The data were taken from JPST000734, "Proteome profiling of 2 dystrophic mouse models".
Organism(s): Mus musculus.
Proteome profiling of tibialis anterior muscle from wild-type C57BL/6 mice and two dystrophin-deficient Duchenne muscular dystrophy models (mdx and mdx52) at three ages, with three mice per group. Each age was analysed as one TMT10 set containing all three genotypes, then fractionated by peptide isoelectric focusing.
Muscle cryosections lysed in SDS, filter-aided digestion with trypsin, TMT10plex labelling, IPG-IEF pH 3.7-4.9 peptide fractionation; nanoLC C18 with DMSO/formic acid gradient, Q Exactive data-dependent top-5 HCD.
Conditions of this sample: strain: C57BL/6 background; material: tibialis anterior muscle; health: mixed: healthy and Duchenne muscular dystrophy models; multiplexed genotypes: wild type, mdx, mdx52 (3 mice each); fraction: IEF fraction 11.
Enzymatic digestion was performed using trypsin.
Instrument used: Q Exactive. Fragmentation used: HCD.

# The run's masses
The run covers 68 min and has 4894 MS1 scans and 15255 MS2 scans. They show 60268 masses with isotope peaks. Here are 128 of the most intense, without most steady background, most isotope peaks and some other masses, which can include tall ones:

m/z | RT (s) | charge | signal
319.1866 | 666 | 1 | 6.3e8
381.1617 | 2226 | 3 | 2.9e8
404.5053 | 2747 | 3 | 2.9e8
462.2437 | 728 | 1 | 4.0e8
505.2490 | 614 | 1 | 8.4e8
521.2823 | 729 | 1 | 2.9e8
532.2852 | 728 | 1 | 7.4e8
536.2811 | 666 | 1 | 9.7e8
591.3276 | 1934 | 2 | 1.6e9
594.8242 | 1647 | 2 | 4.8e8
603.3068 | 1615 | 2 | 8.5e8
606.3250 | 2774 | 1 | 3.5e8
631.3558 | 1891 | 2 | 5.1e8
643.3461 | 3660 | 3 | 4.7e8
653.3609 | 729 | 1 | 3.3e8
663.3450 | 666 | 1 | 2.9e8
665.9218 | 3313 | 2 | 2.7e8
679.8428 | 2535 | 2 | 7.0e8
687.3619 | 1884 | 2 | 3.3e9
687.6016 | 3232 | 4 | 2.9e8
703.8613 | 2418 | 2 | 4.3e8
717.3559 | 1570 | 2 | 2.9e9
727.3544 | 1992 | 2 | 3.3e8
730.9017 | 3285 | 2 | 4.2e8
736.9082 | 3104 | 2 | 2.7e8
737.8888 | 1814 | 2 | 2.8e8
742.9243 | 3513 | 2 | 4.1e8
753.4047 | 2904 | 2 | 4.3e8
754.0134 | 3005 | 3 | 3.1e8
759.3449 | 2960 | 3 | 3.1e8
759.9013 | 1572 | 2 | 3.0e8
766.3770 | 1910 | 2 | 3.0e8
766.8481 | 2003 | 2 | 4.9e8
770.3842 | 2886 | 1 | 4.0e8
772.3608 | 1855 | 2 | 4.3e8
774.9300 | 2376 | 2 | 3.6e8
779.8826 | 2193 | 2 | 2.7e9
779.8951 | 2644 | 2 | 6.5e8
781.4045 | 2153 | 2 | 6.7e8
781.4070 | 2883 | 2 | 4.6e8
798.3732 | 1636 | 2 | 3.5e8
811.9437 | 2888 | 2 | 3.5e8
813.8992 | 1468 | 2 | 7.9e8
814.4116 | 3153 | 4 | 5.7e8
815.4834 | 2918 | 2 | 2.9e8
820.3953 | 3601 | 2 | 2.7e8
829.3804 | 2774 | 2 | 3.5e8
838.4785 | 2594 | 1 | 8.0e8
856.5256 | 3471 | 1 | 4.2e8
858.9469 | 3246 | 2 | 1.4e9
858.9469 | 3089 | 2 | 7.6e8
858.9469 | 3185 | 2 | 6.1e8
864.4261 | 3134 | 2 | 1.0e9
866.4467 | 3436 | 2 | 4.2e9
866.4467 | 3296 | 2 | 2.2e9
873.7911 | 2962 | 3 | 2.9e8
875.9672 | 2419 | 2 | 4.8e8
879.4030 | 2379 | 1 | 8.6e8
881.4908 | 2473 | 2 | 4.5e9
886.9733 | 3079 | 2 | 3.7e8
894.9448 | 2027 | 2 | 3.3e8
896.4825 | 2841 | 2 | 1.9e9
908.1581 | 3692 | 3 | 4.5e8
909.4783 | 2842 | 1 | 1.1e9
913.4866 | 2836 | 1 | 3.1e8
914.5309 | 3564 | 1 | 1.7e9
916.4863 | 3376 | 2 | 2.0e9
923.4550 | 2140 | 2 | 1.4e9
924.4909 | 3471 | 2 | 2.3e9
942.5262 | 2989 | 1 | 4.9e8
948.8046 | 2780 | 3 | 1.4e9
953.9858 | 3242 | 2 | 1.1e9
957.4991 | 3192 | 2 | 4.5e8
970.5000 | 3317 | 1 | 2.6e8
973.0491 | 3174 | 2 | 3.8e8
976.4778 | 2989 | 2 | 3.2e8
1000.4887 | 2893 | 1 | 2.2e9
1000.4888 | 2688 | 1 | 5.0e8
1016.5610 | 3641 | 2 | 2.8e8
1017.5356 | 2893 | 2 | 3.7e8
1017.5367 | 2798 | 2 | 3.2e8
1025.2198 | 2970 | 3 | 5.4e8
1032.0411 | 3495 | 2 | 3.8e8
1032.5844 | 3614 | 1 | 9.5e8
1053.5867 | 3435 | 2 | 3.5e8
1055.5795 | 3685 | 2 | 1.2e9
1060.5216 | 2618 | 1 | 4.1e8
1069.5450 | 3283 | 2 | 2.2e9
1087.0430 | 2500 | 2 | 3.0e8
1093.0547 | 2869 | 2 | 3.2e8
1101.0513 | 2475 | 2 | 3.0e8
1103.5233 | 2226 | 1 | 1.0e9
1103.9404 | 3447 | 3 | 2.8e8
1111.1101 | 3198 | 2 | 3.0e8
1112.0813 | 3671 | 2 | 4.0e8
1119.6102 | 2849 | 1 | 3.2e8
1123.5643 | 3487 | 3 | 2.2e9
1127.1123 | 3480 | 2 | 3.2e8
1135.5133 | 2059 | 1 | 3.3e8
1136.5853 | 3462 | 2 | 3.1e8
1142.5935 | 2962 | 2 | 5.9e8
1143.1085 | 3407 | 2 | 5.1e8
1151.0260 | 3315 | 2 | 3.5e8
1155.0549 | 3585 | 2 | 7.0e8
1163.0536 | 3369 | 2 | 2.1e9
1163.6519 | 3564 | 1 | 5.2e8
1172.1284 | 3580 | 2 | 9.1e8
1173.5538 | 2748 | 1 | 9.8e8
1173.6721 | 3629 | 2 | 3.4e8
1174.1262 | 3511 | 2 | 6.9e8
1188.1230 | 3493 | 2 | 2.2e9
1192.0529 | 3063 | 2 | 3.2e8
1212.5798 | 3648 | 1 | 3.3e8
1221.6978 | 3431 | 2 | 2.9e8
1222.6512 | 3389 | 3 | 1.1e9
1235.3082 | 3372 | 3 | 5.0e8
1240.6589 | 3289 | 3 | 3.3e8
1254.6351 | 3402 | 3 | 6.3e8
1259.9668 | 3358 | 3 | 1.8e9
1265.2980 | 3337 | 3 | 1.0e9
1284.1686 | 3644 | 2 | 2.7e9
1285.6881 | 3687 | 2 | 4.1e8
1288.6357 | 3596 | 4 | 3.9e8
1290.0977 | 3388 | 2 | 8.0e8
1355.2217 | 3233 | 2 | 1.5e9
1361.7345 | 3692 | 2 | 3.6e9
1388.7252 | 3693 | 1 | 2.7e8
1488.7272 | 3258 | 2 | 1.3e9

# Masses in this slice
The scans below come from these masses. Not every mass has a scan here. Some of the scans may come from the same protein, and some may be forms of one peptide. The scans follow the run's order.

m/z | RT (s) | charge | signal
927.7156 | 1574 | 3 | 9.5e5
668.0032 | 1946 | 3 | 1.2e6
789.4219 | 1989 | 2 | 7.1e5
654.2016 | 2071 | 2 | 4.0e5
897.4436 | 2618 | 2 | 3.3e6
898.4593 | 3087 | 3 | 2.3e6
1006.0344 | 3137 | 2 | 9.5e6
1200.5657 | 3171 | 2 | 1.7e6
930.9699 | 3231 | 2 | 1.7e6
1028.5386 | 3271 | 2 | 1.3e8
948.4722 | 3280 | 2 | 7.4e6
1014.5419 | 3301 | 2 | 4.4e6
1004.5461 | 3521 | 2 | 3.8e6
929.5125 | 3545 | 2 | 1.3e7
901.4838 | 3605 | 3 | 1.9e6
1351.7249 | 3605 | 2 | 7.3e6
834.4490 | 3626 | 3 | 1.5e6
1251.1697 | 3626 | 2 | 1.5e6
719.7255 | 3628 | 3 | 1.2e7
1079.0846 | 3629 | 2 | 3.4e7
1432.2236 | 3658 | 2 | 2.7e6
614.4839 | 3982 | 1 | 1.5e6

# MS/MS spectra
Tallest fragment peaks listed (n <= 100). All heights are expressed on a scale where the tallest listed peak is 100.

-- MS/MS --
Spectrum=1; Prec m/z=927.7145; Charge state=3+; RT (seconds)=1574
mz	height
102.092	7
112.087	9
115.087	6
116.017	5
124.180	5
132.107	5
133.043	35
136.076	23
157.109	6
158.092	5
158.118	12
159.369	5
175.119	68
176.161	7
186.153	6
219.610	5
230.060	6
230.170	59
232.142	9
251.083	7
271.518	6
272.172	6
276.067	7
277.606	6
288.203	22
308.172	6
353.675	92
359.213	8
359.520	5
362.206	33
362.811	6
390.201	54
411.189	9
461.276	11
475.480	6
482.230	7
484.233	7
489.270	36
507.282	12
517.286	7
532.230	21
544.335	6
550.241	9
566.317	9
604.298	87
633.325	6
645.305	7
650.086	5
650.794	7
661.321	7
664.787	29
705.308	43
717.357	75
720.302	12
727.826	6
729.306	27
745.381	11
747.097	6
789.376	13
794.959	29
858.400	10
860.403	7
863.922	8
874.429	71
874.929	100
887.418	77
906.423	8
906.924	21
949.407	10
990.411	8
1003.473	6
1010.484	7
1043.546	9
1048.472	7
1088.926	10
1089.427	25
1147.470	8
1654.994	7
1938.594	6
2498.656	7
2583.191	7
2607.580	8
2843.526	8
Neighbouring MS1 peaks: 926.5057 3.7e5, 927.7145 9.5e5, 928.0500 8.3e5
Explained peaks:
y1	175.119
y5++	353.675
y6++	411.189
y11++	664.787
y12++	729.306
y18++	1088.926
b1	390.201
b2	489.270
b3	604.298
b4	661.321
b5	789.376
b6	949.407
b7	1048.472
y1-H2O	157.109
y1-NH3	158.092
y8-NH3	990.411
y12-H2O++	720.302
a1	362.206
a2	461.276
a4	633.325
internal C(+57.02)SQR	532.230
imm R-NH3	112.087
imm C(cam)	133.043
imm Y	136.076
whole tag	230.170
y18++ isotope	1089.427
Likeliest peptide: (+229.16)-C(+57.02)VN(+0.98)GQC(+57.02)VC(+57.02)DEGYTGEDC(+57.02)SQRR selected as M+1
Reliability: 0.85

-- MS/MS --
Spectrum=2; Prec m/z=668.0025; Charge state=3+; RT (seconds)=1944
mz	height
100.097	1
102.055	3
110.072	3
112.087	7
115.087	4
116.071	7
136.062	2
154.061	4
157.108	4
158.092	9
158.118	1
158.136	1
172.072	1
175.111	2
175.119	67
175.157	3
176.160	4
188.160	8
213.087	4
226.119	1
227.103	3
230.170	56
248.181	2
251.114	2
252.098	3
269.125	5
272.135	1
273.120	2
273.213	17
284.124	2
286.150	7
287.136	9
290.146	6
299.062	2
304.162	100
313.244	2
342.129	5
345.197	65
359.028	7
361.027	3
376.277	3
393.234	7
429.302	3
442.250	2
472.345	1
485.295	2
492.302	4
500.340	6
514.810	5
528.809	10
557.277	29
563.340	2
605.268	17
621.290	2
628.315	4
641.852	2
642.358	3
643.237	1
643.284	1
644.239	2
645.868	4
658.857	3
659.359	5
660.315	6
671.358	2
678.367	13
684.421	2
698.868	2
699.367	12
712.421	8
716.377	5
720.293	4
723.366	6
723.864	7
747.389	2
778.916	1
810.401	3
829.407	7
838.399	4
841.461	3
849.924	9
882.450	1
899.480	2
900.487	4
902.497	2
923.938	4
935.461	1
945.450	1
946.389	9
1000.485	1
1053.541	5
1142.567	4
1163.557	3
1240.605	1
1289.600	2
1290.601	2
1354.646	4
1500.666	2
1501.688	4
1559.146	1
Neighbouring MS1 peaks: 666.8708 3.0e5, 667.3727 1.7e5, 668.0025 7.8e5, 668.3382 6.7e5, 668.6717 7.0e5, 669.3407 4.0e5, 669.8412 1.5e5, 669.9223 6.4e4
Explained peaks:
y1	175.119
y2	304.162
y4	605.268
y5	720.293
y7	946.389
y10++	723.366
y12++	829.407
b1	345.197
b2	442.250
b3	557.277
b4	628.315
b6++	528.809
b8++	641.852
b9++	699.367
b11++	849.924
y1-H2O	157.108
y1-NH3	158.092
y2-H2O	286.150
y2-NH3	287.136
internal PD	213.087
internal PE	227.103
internal PDA	284.124
internal PED	342.129
internal AK(+229.16)	429.302
internal AAK(+229.16)	500.340
internal PEDWD	643.237
internal PDAAK(+229.16)	712.421
imm E	102.055
imm R-NH3	112.087
whole tag	230.170
y10++ isotope	723.864
Likeliest peptide: (+229.16)-DPDAAK(+229.16)PEDWDER
Reliability: 0.99

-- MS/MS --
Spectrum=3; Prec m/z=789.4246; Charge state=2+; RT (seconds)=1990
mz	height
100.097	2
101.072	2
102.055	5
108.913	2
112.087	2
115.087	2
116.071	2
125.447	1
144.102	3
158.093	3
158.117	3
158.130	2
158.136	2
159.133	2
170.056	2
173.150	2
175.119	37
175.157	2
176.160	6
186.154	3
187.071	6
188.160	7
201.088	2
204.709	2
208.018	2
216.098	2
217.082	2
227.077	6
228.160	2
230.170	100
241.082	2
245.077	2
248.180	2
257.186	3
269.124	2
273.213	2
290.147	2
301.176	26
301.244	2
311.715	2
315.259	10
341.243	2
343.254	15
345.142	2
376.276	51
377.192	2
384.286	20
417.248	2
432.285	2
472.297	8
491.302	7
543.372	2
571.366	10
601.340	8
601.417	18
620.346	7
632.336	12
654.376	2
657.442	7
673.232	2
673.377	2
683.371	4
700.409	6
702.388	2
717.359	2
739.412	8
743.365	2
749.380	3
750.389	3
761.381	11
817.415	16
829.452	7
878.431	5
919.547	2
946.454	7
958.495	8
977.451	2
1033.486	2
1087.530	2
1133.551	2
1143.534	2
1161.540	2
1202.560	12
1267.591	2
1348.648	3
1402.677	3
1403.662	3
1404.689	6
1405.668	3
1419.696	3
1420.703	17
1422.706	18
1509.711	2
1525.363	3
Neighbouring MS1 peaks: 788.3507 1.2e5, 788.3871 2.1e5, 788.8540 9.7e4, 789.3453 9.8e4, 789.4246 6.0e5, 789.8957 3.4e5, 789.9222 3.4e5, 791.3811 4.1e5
Explained peaks:
y1	376.276
y2	491.302
y3	620.346
y4	749.380
y5	878.431
b1	343.254
b2	571.366
b3	700.409
b4	829.452
b5	958.495
b6	1087.530
b7	1202.560
a1	315.259
a2	543.372
imm E	102.055
whole tag	230.170
Likeliest peptide: (+229.16)-LK(+100.02)EEEEDK(+229.16)
Reliability: 0.90

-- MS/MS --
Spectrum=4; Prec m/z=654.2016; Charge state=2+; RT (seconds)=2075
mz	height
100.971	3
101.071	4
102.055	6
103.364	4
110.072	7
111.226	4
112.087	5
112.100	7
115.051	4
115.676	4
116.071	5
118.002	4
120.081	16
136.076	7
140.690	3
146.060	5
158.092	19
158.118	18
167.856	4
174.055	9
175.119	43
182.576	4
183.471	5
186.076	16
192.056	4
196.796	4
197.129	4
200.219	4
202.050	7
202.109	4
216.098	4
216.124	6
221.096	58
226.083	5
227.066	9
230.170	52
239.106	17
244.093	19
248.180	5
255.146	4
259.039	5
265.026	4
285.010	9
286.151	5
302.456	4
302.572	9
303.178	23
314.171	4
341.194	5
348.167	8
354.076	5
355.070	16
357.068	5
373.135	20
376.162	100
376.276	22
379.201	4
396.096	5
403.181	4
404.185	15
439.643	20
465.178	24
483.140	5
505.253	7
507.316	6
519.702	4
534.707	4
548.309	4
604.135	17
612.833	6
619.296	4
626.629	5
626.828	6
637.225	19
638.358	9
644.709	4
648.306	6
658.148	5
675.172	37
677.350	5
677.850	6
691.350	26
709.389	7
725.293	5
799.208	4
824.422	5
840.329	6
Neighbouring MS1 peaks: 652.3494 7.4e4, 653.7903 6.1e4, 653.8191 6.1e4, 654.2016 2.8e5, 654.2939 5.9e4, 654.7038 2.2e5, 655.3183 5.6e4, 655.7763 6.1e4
Explained peaks: no assignments
Likeliest peptide: no peptide assigned

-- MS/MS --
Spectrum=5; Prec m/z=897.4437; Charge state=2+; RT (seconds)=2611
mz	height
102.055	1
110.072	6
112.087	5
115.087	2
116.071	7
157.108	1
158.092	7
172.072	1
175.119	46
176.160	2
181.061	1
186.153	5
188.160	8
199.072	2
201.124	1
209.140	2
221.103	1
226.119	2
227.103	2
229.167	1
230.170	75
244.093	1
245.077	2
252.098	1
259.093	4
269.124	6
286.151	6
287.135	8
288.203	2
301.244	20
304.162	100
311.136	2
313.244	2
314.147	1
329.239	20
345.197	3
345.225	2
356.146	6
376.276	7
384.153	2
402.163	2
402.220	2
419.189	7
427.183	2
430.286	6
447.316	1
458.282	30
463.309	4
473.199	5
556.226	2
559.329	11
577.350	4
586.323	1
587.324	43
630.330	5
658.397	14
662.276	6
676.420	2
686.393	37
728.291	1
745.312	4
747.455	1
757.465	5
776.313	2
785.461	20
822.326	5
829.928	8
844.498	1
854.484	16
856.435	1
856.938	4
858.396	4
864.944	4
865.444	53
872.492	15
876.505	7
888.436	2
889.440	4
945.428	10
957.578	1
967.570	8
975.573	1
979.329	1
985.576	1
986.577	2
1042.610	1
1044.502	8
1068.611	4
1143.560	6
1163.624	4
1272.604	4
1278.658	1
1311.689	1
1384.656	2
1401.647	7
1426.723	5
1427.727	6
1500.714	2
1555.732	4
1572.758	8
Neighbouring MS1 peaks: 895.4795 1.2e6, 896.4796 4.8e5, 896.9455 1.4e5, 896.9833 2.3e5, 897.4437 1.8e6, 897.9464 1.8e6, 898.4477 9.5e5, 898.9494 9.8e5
Explained peaks:
y1	175.119
y2	304.162
y3	419.189
y5	662.276
b1	329.239
b2	458.282
b3	587.324
b4	686.393
b5	785.461
b6	872.492
b7	985.576
y1-H2O	157.108
y1-NH3	158.092
y2-H2O	286.151
y2-NH3	287.135
y3-NH3	402.163
y6-CH4SO	745.312
y7-CH4SO	858.396
y8-CH4SO	945.428
y9-CH4SO	1044.502
y10-CH4SO	1143.560
y11-CH4SO	1272.604
y12-CH4SO	1401.647
b6-H2O	854.484
b7-H2O	967.570
b8-CH4SO	1068.611
b11-CH4SO	1426.723
a1	301.244
a2	430.286
a3	559.329
a4	658.397
a5	757.465
a6	844.498
a7	957.578
p-CH4SO++	865.444
p-H2O++	888.436
internal SL	201.124
internal NE	244.093
internal ED	245.077
internal EE	259.093
imm E	102.055
imm R-NH3	112.087
whole tag	230.170
b7 isotope	986.577
b11-CH4SO isotope	1427.727
Likeliest peptide: (+229.16)-VEEVVSLM(+15.99)NEDER
Reliability: 0.99

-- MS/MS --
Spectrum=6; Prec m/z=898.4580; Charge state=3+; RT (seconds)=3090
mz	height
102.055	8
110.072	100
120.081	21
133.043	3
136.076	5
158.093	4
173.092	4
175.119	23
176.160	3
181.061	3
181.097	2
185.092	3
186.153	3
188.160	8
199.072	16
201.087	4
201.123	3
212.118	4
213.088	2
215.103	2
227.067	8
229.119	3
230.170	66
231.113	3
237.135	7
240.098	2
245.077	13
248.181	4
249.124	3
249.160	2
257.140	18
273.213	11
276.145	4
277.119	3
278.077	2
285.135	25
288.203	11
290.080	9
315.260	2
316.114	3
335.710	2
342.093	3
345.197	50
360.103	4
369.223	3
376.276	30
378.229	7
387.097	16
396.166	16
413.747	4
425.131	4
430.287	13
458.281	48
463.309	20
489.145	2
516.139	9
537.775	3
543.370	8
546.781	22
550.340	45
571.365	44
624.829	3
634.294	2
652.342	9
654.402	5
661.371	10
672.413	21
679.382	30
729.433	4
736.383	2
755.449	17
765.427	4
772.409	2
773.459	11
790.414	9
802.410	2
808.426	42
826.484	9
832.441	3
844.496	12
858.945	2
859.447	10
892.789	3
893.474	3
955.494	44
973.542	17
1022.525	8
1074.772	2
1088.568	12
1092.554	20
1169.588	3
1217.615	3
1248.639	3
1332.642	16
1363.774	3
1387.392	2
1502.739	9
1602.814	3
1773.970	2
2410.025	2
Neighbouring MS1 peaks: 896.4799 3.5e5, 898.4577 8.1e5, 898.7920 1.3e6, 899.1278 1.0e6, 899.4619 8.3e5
Explained peaks:
y1	376.276
y2	463.309
y3	550.340
y4	679.382
y5	808.426
y6	955.494
y7	1092.554
y7++	546.781
y9	1248.639
y9++	624.829
b1	345.197
b2	458.281
b3	571.365
b4	672.413
b5	773.459
b6	844.496
b7	973.542
b8	1088.568
b9	1217.615
b10	1332.642
b12	1502.739
y4-H2O	661.371
y5-H2O	790.414
y7-H2O++	537.775
b4-H2O	654.402
b5-H2O	755.449
b6-H2O	826.484
a2	430.287
a3	543.370
p-NH3+++	892.789
internal TA	173.092
internal AE	201.087
internal DL-CO	201.123
internal ED-H2O	227.067
internal DL	229.119
internal VH	237.135
internal ED	245.077
internal FE-CO	249.124
internal HF-CO	257.140
internal FE	277.119
internal HF	285.135
internal AED	316.114
internal DED-H2O	342.093
internal DED	360.103
internal EDED	489.145
imm E	102.055
imm H	110.072
imm F	120.081
whole tag	230.170
Likeliest peptide: (+229.16)-DIITTAEDEDLGVHFEESSK(+229.16)
Reliability: 0.99

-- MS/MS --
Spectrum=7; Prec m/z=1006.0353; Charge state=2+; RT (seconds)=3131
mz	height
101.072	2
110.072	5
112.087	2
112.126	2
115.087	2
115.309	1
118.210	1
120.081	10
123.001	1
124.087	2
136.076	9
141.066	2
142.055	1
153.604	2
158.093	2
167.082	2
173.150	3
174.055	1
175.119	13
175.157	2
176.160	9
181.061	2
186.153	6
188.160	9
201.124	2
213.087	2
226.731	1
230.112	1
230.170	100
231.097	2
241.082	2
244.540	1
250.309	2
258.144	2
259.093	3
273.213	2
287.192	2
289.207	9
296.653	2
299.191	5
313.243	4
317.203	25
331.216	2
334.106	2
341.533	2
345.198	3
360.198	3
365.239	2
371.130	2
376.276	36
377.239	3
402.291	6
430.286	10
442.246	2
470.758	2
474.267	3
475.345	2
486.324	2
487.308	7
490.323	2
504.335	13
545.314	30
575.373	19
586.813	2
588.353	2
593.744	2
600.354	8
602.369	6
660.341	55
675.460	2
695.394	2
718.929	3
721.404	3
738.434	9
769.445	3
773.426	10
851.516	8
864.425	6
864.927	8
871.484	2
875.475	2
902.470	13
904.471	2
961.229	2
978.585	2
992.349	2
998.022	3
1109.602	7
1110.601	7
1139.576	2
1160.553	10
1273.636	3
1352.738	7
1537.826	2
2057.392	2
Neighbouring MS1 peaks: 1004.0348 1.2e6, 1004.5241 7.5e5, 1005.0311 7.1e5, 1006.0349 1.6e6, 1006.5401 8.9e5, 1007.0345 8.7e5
Explained peaks: no assignments
Likeliest peptide: none found

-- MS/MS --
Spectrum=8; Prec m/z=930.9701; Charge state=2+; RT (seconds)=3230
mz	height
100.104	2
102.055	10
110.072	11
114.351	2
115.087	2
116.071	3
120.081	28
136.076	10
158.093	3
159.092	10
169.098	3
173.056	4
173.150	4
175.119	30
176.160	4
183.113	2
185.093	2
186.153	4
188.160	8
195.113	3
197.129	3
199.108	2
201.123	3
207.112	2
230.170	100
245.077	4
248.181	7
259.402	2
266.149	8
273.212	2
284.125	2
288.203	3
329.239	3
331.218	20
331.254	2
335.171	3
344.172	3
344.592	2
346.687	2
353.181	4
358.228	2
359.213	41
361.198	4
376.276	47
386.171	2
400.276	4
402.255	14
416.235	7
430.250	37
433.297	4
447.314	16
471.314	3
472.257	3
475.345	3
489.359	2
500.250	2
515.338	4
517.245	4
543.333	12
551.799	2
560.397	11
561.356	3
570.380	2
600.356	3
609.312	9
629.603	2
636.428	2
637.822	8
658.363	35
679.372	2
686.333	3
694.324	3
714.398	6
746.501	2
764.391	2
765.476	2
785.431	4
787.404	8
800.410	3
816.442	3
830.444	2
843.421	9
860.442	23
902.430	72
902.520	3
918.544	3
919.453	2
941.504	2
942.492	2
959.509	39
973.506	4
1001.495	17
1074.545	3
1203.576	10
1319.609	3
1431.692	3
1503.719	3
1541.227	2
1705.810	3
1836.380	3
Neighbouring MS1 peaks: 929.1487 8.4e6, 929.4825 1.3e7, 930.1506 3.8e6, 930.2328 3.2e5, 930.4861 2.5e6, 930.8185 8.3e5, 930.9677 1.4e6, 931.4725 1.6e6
Explained peaks:
y1	175.119
y2	361.198
y7	860.442
y8	959.509
y9	1074.545
y10	1203.576
y12	1431.692
b1	359.213
b2	430.250
b3	543.333
b4	658.363
b5	787.404
b6	902.430
b7	1001.495
y1-NH3	158.093
y2-NH3	344.172
y7-NH3	843.421
y8-H2O	941.504
a1	331.218
a2	402.255
a3	515.338
a7	973.506
internal PA	169.098
internal PP	195.113
internal VP	197.129
internal DE	245.077
internal PPA	266.149
internal PPAS	353.181
internal PPASF	500.250
internal PPASFW	686.333
imm E	102.055
imm F	120.081
imm W	159.092
whole tag	230.170
Likeliest peptide: (+229.16)-EALDEDVPPASFWR
Reliability: 0.99

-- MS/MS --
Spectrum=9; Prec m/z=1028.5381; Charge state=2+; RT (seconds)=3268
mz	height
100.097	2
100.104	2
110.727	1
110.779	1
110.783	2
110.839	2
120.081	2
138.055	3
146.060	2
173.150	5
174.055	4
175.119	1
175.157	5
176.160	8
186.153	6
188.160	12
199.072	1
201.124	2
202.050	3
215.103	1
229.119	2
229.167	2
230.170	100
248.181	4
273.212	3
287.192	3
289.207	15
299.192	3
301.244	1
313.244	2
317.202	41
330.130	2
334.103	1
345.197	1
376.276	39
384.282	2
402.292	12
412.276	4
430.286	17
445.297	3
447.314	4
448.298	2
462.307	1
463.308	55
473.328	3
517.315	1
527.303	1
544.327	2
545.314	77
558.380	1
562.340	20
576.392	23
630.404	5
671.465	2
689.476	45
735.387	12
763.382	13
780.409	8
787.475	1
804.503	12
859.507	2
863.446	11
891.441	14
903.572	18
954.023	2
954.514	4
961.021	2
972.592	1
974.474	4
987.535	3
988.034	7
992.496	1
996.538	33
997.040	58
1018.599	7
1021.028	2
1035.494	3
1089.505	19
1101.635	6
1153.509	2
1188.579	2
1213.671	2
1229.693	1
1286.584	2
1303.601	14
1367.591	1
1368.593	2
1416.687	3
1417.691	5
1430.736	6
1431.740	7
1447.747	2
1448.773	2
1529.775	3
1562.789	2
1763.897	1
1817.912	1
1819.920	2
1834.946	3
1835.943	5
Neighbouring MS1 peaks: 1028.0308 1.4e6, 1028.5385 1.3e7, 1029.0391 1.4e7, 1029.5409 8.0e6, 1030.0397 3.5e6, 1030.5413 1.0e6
Explained peaks:
y1	376.276
y2	463.308
y3	576.392
y4	689.476
y5	804.503
y6	903.572
y7	1018.599
b1	317.202
b2	430.286
b3	545.314
b4	763.382
b5	891.441
b7	1153.509
b9	1367.591
y2-H2O	445.297
y3-H2O	558.380
y4-H2O	671.465
y5-NH3	787.475
y8-CH4SO	1101.635
y9-CH4SO	1229.693
y11-CH4SO	1562.789
b2-H2O	412.276
b3-H2O	527.303
b6-CH4SO	974.474
b7-CH4SO	1089.505
b8-CH4SO	1188.579
b9-CH4SO	1303.601
b10-CH4SO	1416.687
b11-CH4SO	1529.775
a1	289.207
a2	402.292
a3	517.315
a4	735.387
a5	863.446
p-CH4SO++	996.538
internal LS	201.124
internal DV	215.103
internal LD	229.119
internal DVD	330.130
internal DW(+31.99)	334.103
whole tag	230.170
p-CH4SO++ isotope	997.040
b9 isotope	1368.593
b10-CH4SO isotope	1417.691
Likeliest peptide: (+229.16)-SLDW(+31.99)QM(+15.99)DVDLLSK(+229.16)
Reliability: 0.90

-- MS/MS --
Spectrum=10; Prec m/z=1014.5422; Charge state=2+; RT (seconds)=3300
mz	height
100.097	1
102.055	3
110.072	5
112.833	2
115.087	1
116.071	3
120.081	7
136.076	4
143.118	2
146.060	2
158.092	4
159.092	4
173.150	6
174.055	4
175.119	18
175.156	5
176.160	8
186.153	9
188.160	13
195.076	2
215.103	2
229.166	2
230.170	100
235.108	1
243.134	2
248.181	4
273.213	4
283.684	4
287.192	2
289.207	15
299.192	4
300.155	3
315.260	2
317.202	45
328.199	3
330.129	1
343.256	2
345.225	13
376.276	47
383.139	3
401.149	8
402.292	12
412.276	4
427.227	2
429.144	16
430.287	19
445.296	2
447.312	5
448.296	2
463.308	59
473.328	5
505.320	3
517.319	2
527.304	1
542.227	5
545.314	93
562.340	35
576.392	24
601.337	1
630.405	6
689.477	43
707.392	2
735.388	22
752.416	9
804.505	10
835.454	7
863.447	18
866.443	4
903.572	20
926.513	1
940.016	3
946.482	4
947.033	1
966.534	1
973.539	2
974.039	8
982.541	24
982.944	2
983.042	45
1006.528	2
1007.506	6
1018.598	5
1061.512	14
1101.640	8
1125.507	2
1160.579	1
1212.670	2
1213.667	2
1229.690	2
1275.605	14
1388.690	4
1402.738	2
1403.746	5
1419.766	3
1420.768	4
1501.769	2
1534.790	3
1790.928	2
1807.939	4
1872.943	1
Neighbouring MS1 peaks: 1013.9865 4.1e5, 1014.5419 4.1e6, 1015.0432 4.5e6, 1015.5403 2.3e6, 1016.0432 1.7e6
Relative to scan 9, the neutral mass is about 27.99 Da lighter. The peaks in common include that scan's b3, y1, y2, y3, y4, y5, y6 and y7. Shifted by that mass: that scan's b4 to 735.388, b5 to 863.447, b7 to 1125.507.
Explained peaks:
y1	376.276
y2	463.308
y3	576.392
y4	689.477
y5	804.505
y6	903.572
y7	1018.598
b1	317.202
b2	430.287
b3	545.314
b4	735.388
b5	863.447
b7	1125.507
y2-H2O	445.296
y8-CH4SO	1101.640
y9-CH4SO	1229.690
y10-CH4SO	1419.766
y11-CH4SO	1534.790
b2-H2O	412.276
b3-H2O	527.304
b6-CH4SO	946.482
b7-CH4SO	1061.512
b8-CH4SO	1160.579
b9-CH4SO	1275.605
b10-CH4SO	1388.690
b11-CH4SO	1501.769
a1	289.207
a2	402.292
a3	517.319
a4	707.392
a5	835.454
p-CH4SO++	982.541
internal DV	215.103
internal DVD	330.129
imm W	159.092
whole tag	230.170
p-CH4SO++ isotope	983.042
y10-CH4SO isotope	1420.768
Likeliest peptide: (+229.16)-SLDW(+3.99)QM(+15.99)DVDLLSK(+229.16)
Reliability: 0.90

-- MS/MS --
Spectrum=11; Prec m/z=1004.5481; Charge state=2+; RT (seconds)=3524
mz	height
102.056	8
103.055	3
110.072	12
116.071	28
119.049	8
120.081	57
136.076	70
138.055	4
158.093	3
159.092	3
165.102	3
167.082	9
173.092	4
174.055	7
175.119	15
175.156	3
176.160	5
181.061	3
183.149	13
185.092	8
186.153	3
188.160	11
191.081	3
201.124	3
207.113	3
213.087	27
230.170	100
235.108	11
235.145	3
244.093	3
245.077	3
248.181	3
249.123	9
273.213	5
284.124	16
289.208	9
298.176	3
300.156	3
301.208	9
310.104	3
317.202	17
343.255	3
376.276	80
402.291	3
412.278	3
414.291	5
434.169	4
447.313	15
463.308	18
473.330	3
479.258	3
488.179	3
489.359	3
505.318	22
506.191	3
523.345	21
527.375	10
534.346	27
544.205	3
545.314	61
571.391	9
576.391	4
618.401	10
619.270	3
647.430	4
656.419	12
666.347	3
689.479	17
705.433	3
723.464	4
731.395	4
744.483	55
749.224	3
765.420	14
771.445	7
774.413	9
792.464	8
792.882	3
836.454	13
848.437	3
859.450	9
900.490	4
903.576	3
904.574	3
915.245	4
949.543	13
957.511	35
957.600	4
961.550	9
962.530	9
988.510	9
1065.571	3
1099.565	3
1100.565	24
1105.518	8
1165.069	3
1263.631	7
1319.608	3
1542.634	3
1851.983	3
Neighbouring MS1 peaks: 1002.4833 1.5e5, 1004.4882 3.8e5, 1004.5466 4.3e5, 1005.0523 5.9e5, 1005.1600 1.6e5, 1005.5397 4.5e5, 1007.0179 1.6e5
Relative to scan 10, the neutral mass is about 19.99 Da lighter. Shared peaks include scan 10's b1, b3, y1, y2, y3, y4 and y6. Shifted by that mass: scan 10's b7 to 1105.518.
Explained peaks:
y1	376.276
y2	463.308
y3	576.391
y4	689.479
y6	903.576
b1	317.202
b3	545.314
b4	731.395
b5	859.450
b7	1105.518
b9	1319.608
b2-H2O	412.278
a1	289.208
a2	402.291
imm W	159.092
whole tag	230.170
Likeliest peptide: (+229.16)-SLDWQMDVDLLSK(+229.16)
Reliability: 0.99

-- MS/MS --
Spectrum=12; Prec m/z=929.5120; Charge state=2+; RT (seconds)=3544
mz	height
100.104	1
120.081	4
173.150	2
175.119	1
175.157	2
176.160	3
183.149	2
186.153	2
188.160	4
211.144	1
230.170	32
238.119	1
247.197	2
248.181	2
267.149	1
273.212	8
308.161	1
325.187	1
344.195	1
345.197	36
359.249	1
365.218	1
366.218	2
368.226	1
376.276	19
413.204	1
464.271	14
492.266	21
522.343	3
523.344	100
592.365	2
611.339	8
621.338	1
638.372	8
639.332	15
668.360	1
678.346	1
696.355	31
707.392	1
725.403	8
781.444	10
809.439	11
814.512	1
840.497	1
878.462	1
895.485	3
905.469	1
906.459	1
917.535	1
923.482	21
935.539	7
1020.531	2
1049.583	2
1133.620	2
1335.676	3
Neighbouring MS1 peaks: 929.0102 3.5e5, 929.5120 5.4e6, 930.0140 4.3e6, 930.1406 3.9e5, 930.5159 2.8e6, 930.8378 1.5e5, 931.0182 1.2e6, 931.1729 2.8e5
Explained peaks:
y1	376.276
y2	523.344
y3	638.372
y4	725.403
y6	935.539
y7	1049.583
b1	345.197
b2	492.266
b3	639.332
b4	696.355
b5	809.439
b6	923.482
b7	1020.531
b8	1133.620
b10	1335.676
y1-NH3	359.249
y4-H2O	707.392
y6-H2O	917.535
b4-H2O	678.346
b6-H2O	905.469
b6-NH3	906.459
a2	464.271
a3	611.339
a4	668.360
a5	781.444
a6	895.485
internal PI-CO	183.149
internal PI	211.144
internal INP	325.187
internal PISN(+0.98)	413.204
imm F	120.081
whole tag	230.170
Likeliest peptide: (+229.16)-DFFGINPISN(+0.98)FK(+229.16)
Reliability: 0.99

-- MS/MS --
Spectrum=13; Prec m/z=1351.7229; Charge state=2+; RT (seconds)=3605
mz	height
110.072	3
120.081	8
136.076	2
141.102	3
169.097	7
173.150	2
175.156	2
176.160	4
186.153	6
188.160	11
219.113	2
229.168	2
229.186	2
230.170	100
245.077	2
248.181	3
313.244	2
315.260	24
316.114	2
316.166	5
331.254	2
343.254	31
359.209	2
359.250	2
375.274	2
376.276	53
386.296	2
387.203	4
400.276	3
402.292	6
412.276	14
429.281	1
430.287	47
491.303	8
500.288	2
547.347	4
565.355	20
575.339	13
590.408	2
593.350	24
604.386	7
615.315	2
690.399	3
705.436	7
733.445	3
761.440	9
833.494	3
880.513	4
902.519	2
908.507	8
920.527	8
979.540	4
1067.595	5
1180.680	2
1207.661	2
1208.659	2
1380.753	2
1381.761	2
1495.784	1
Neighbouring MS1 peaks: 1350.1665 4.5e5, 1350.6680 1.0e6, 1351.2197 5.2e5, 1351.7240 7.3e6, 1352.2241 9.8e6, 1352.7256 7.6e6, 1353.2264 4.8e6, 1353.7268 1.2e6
Explained peaks:
y1	376.276
y2	491.303
y3	604.386
y4	705.436
y5	833.494
y6	920.527
y7	1067.595
y8	1180.680
y10	1380.753
y11	1495.784
b1	343.254
b2	430.287
b3	593.350
b4	690.399
b5	761.440
b6	908.507
b7	979.540
b9	1207.661
y1-NH3	359.250
y6-H2O	902.519
b2-H2O	412.276
b3-H2O	575.339
a1	315.260
a2	402.292
a3	565.355
a5	733.445
a6	880.513
internal PA-CO	141.102
internal PA	169.097
internal AF	219.113
internal DE	245.077
internal DEA	316.114
internal PAF	316.166
internal PAFA	387.203
internal PAFAL	500.288
internal PAFALD	615.315
imm F	120.081
imm Y	136.076
whole tag	230.170
b9 isotope	1208.659
y10 isotope	1381.761
Likeliest peptide: (+229.16)-ISYPAFALDDEALFSQTLDK(+229.16)
Reliability: 0.99

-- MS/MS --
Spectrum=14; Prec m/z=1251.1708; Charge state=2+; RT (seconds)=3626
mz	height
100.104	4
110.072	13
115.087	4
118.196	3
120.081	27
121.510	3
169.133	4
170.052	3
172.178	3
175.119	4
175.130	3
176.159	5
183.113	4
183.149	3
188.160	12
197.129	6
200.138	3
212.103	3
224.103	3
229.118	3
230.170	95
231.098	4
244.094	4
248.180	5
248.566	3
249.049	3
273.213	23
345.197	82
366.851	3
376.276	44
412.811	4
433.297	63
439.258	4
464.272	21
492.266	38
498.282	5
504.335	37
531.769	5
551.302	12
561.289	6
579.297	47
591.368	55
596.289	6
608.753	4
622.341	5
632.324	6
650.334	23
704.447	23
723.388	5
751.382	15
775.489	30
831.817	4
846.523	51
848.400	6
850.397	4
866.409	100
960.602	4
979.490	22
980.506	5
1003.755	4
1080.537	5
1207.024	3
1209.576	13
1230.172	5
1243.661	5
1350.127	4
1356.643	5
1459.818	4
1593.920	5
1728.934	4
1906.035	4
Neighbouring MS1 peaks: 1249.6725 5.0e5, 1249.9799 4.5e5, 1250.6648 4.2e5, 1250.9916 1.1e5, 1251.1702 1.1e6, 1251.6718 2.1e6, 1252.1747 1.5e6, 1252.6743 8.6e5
Explained peaks:
y1	376.276
y2	433.297
y3	504.335
y4	591.368
y5	704.447
y6	775.489
y7	846.523
b1	345.197
b2	492.266
b3	579.297
b4	650.334
b5	751.382
b6	866.409
b7	979.490
b8	1080.537
b9	1209.576
b10	1356.643
b3-H2O	561.289
b4-H2O	632.324
b6-H2O	848.400
a2	464.272
a3	551.302
a4	622.341
a5	723.388
internal DL	229.118
internal TE	231.098
imm F	120.081
whole tag	230.170
Likeliest peptide: (+229.16)-DFSATDLTEFAARAALSAGK(+229.16) selected as M+1
Reliability: 0.90

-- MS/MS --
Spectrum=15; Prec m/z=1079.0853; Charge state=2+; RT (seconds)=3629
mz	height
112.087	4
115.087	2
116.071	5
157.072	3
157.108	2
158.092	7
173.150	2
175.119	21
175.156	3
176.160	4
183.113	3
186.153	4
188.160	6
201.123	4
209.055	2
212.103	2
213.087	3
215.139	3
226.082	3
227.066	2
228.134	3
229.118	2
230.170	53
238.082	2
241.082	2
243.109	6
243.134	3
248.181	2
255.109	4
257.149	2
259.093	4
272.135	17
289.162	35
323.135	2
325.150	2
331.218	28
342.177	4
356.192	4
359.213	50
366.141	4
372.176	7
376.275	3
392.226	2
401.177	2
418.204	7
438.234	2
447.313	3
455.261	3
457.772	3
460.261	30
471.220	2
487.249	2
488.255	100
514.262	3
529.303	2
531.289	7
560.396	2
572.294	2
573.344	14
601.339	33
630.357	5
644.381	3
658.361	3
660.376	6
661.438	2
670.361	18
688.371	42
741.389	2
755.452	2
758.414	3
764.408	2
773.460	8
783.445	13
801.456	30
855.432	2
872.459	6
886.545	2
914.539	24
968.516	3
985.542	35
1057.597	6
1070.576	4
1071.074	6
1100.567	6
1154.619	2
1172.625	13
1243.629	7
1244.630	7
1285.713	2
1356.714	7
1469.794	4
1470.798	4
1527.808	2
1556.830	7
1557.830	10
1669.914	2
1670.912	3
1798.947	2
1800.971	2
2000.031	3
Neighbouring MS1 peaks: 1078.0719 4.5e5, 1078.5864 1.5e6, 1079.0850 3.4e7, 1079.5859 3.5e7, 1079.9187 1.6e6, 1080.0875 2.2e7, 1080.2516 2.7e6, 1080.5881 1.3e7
Explained peaks:
y1	175.119
y2	289.162
y3	418.204
y4	531.289
y5	630.357
y6	758.414
y7	872.459
y8	985.542
y9	1100.567
y10	1243.629
y11	1356.714
y12	1469.794
y13	1556.830
y14	1669.914
y15	1798.947
b1	359.213
b2	488.255
b3	601.339
b4	688.371
b5	801.456
b6	914.539
b7	1057.597
b8	1172.625
b9	1285.713
b11	1527.808
y1-H2O	157.108
y1-NH3	158.092
y2-NH3	272.135
y3-NH3	401.177
y4-NH3	514.262
y6-NH3	741.389
y7-NH3	855.432
y8-NH3	968.516
b4-H2O	670.361
b5-H2O	783.445
b8-H2O	1154.619
a1	331.218
a2	460.261
a3	573.344
a4	660.376
a5	773.460
a6	886.545
p-NH3++	1070.576
internal IS-H2O	183.113
internal IS	201.123
internal EI-CO	215.139
internal LN	228.134
internal DL	229.118
internal E(+14.02)D-H2O	241.082
internal NQ	243.109
internal EI	243.134
internal LE(+14.02)	257.149
internal E(+14.02)D	259.093
internal NQV	342.177
internal LNQ	356.192
internal LE(+14.02)D	372.176
internal LNQV	455.261
internal DLNQ	471.220
imm R-NH3	112.087
whole tag	230.170
p-NH3++ isotope	1071.074
y10 isotope	1244.630
y12 isotope	1470.798
y13 isotope	1557.830
y14 isotope	1670.912
Likeliest peptide: (+229.16)-EEISLLE(+14.02)DLNQVIENR
Reliability: 0.90

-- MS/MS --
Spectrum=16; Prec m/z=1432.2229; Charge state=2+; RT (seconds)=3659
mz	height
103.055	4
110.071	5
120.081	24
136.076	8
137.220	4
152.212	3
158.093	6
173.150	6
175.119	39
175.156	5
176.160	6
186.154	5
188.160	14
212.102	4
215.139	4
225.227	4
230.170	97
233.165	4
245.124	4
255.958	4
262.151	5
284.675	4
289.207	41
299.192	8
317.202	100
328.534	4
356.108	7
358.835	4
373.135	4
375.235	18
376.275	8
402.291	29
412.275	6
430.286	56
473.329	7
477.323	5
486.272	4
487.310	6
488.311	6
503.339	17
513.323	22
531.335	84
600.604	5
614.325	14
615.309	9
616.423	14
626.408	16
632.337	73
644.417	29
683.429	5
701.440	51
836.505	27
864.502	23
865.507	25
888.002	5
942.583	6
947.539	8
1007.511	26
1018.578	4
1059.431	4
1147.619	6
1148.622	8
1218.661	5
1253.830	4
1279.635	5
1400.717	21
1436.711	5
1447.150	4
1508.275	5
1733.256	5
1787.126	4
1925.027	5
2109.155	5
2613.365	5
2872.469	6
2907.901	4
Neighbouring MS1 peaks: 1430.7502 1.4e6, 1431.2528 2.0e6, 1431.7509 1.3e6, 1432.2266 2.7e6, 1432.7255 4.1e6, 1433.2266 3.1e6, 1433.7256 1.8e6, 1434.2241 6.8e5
Explained peaks:
y1	175.119
y2	262.151
y3	375.235
y5	632.337
y8	1007.511
b1	317.202
b2	430.286
b3	531.335
b4	644.417
b5	701.440
b6	864.502
y1-NH3	158.093
y2-NH3	245.124
y4-H2O	486.272
y5-H2O	614.325
y5-NH3	615.309
b2-H2O	412.275
b3-H2O	513.323
b4-H2O	626.408
b5-H2O	683.429
b7-CH4SO	947.539
b8-CH4SO	1018.578
b9-CH4SO	1147.619
b10-CH4SO	1218.661
a1	289.207
a2	402.291
a3	503.339
a4	616.423
a6	836.505
internal LT	215.139
internal DQE	373.135
imm F	120.081
imm Y	136.076
whole tag	230.170
b6 isotope	865.507
b9-CH4SO isotope	1148.622
Likeliest peptide: (+229.16)-SLTLGYM(+15.99)AEAFGVGVDFIDQELSR
Reliability: 0.90

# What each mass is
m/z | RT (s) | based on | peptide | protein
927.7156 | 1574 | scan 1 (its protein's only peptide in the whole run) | (+229.16)-C(+57.02)VN(+0.98)GQC(+57.02)VC(+57.02)DEGYTGEDC(+57.02)SQRR selected as M+1 | Tnc (rests on one peptide)
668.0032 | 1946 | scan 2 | (+229.16)-DPDAAK(+229.16)PEDWDER | Calr
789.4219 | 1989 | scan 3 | (+229.16)-LK(+100.02)EEEEDK(+229.16) | Calr
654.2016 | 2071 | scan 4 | unassigned | -
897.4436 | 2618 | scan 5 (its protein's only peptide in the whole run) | (+229.16)-VEEVVSLM(+15.99)NEDER | Ikbkb (rests on one peptide)
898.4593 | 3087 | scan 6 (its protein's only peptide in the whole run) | (+229.16)-DIITTAEDEDLGVHFEESSK(+229.16) | Xrcc6 (rests on one peptide)
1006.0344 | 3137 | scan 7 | unassigned | -
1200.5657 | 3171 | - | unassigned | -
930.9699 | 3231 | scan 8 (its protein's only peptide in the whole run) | (+229.16)-EALDEDVPPASFWR | Abcb1a (rests on one peptide)
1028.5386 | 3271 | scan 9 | (+229.16)-SLDW(+31.99)QM(+15.99)DVDLLSK(+229.16) | Psmd6
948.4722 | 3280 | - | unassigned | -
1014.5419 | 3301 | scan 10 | (+229.16)-SLDW(+3.99)QM(+15.99)DVDLLSK(+229.16) | Psmd6
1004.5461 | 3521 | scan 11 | (+229.16)-SLDWQMDVDLLSK(+229.16) | Psmd6
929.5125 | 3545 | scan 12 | (+229.16)-DFFGINPISN(+0.98)FK(+229.16) | Srl
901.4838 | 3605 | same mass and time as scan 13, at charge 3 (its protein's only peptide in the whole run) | (+229.16)-ISYPAFALDDEALFSQTLDK(+229.16) | Phkb (rests on one peptide)
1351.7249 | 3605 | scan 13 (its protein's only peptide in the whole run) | (+229.16)-ISYPAFALDDEALFSQTLDK(+229.16) | Phkb (rests on one peptide)
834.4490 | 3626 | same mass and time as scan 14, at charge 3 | (+229.16)-DFSATDLTEFAARAALSAGK(+229.16) selected as M+1 | Acaa2
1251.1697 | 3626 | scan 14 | (+229.16)-DFSATDLTEFAARAALSAGK(+229.16) selected as M+1 | Acaa2
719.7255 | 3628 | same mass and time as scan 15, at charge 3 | (+229.16)-EEISLLE(+14.02)DLNQVIENR | Srl
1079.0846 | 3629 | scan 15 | (+229.16)-EEISLLE(+14.02)DLNQVIENR | Srl
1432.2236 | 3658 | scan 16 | (+229.16)-SLTLGYM(+15.99)AEAFGVGVDFIDQELSR | Psmd6
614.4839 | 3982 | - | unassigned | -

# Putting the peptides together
- Scans 2 and 3: 2 peptides of Calreticulin (Calr, P14211). These scans cover residues 210-222 and 367-374 of its 416 residues.
- Scans 9, 10, 11 and 16: 2 peptides of 26S proteasome non-ATPase regulatory subunit 6 (Psmd6, Q99JI4). These scans cover residues 60-72 and 313-336 of its 389 residues.
- Scans 12 and 15: 2 peptides of Sarcalumenin (Srl, Q7TQ48). These scans cover residues 309-324 and 402-413 of its 472 residues.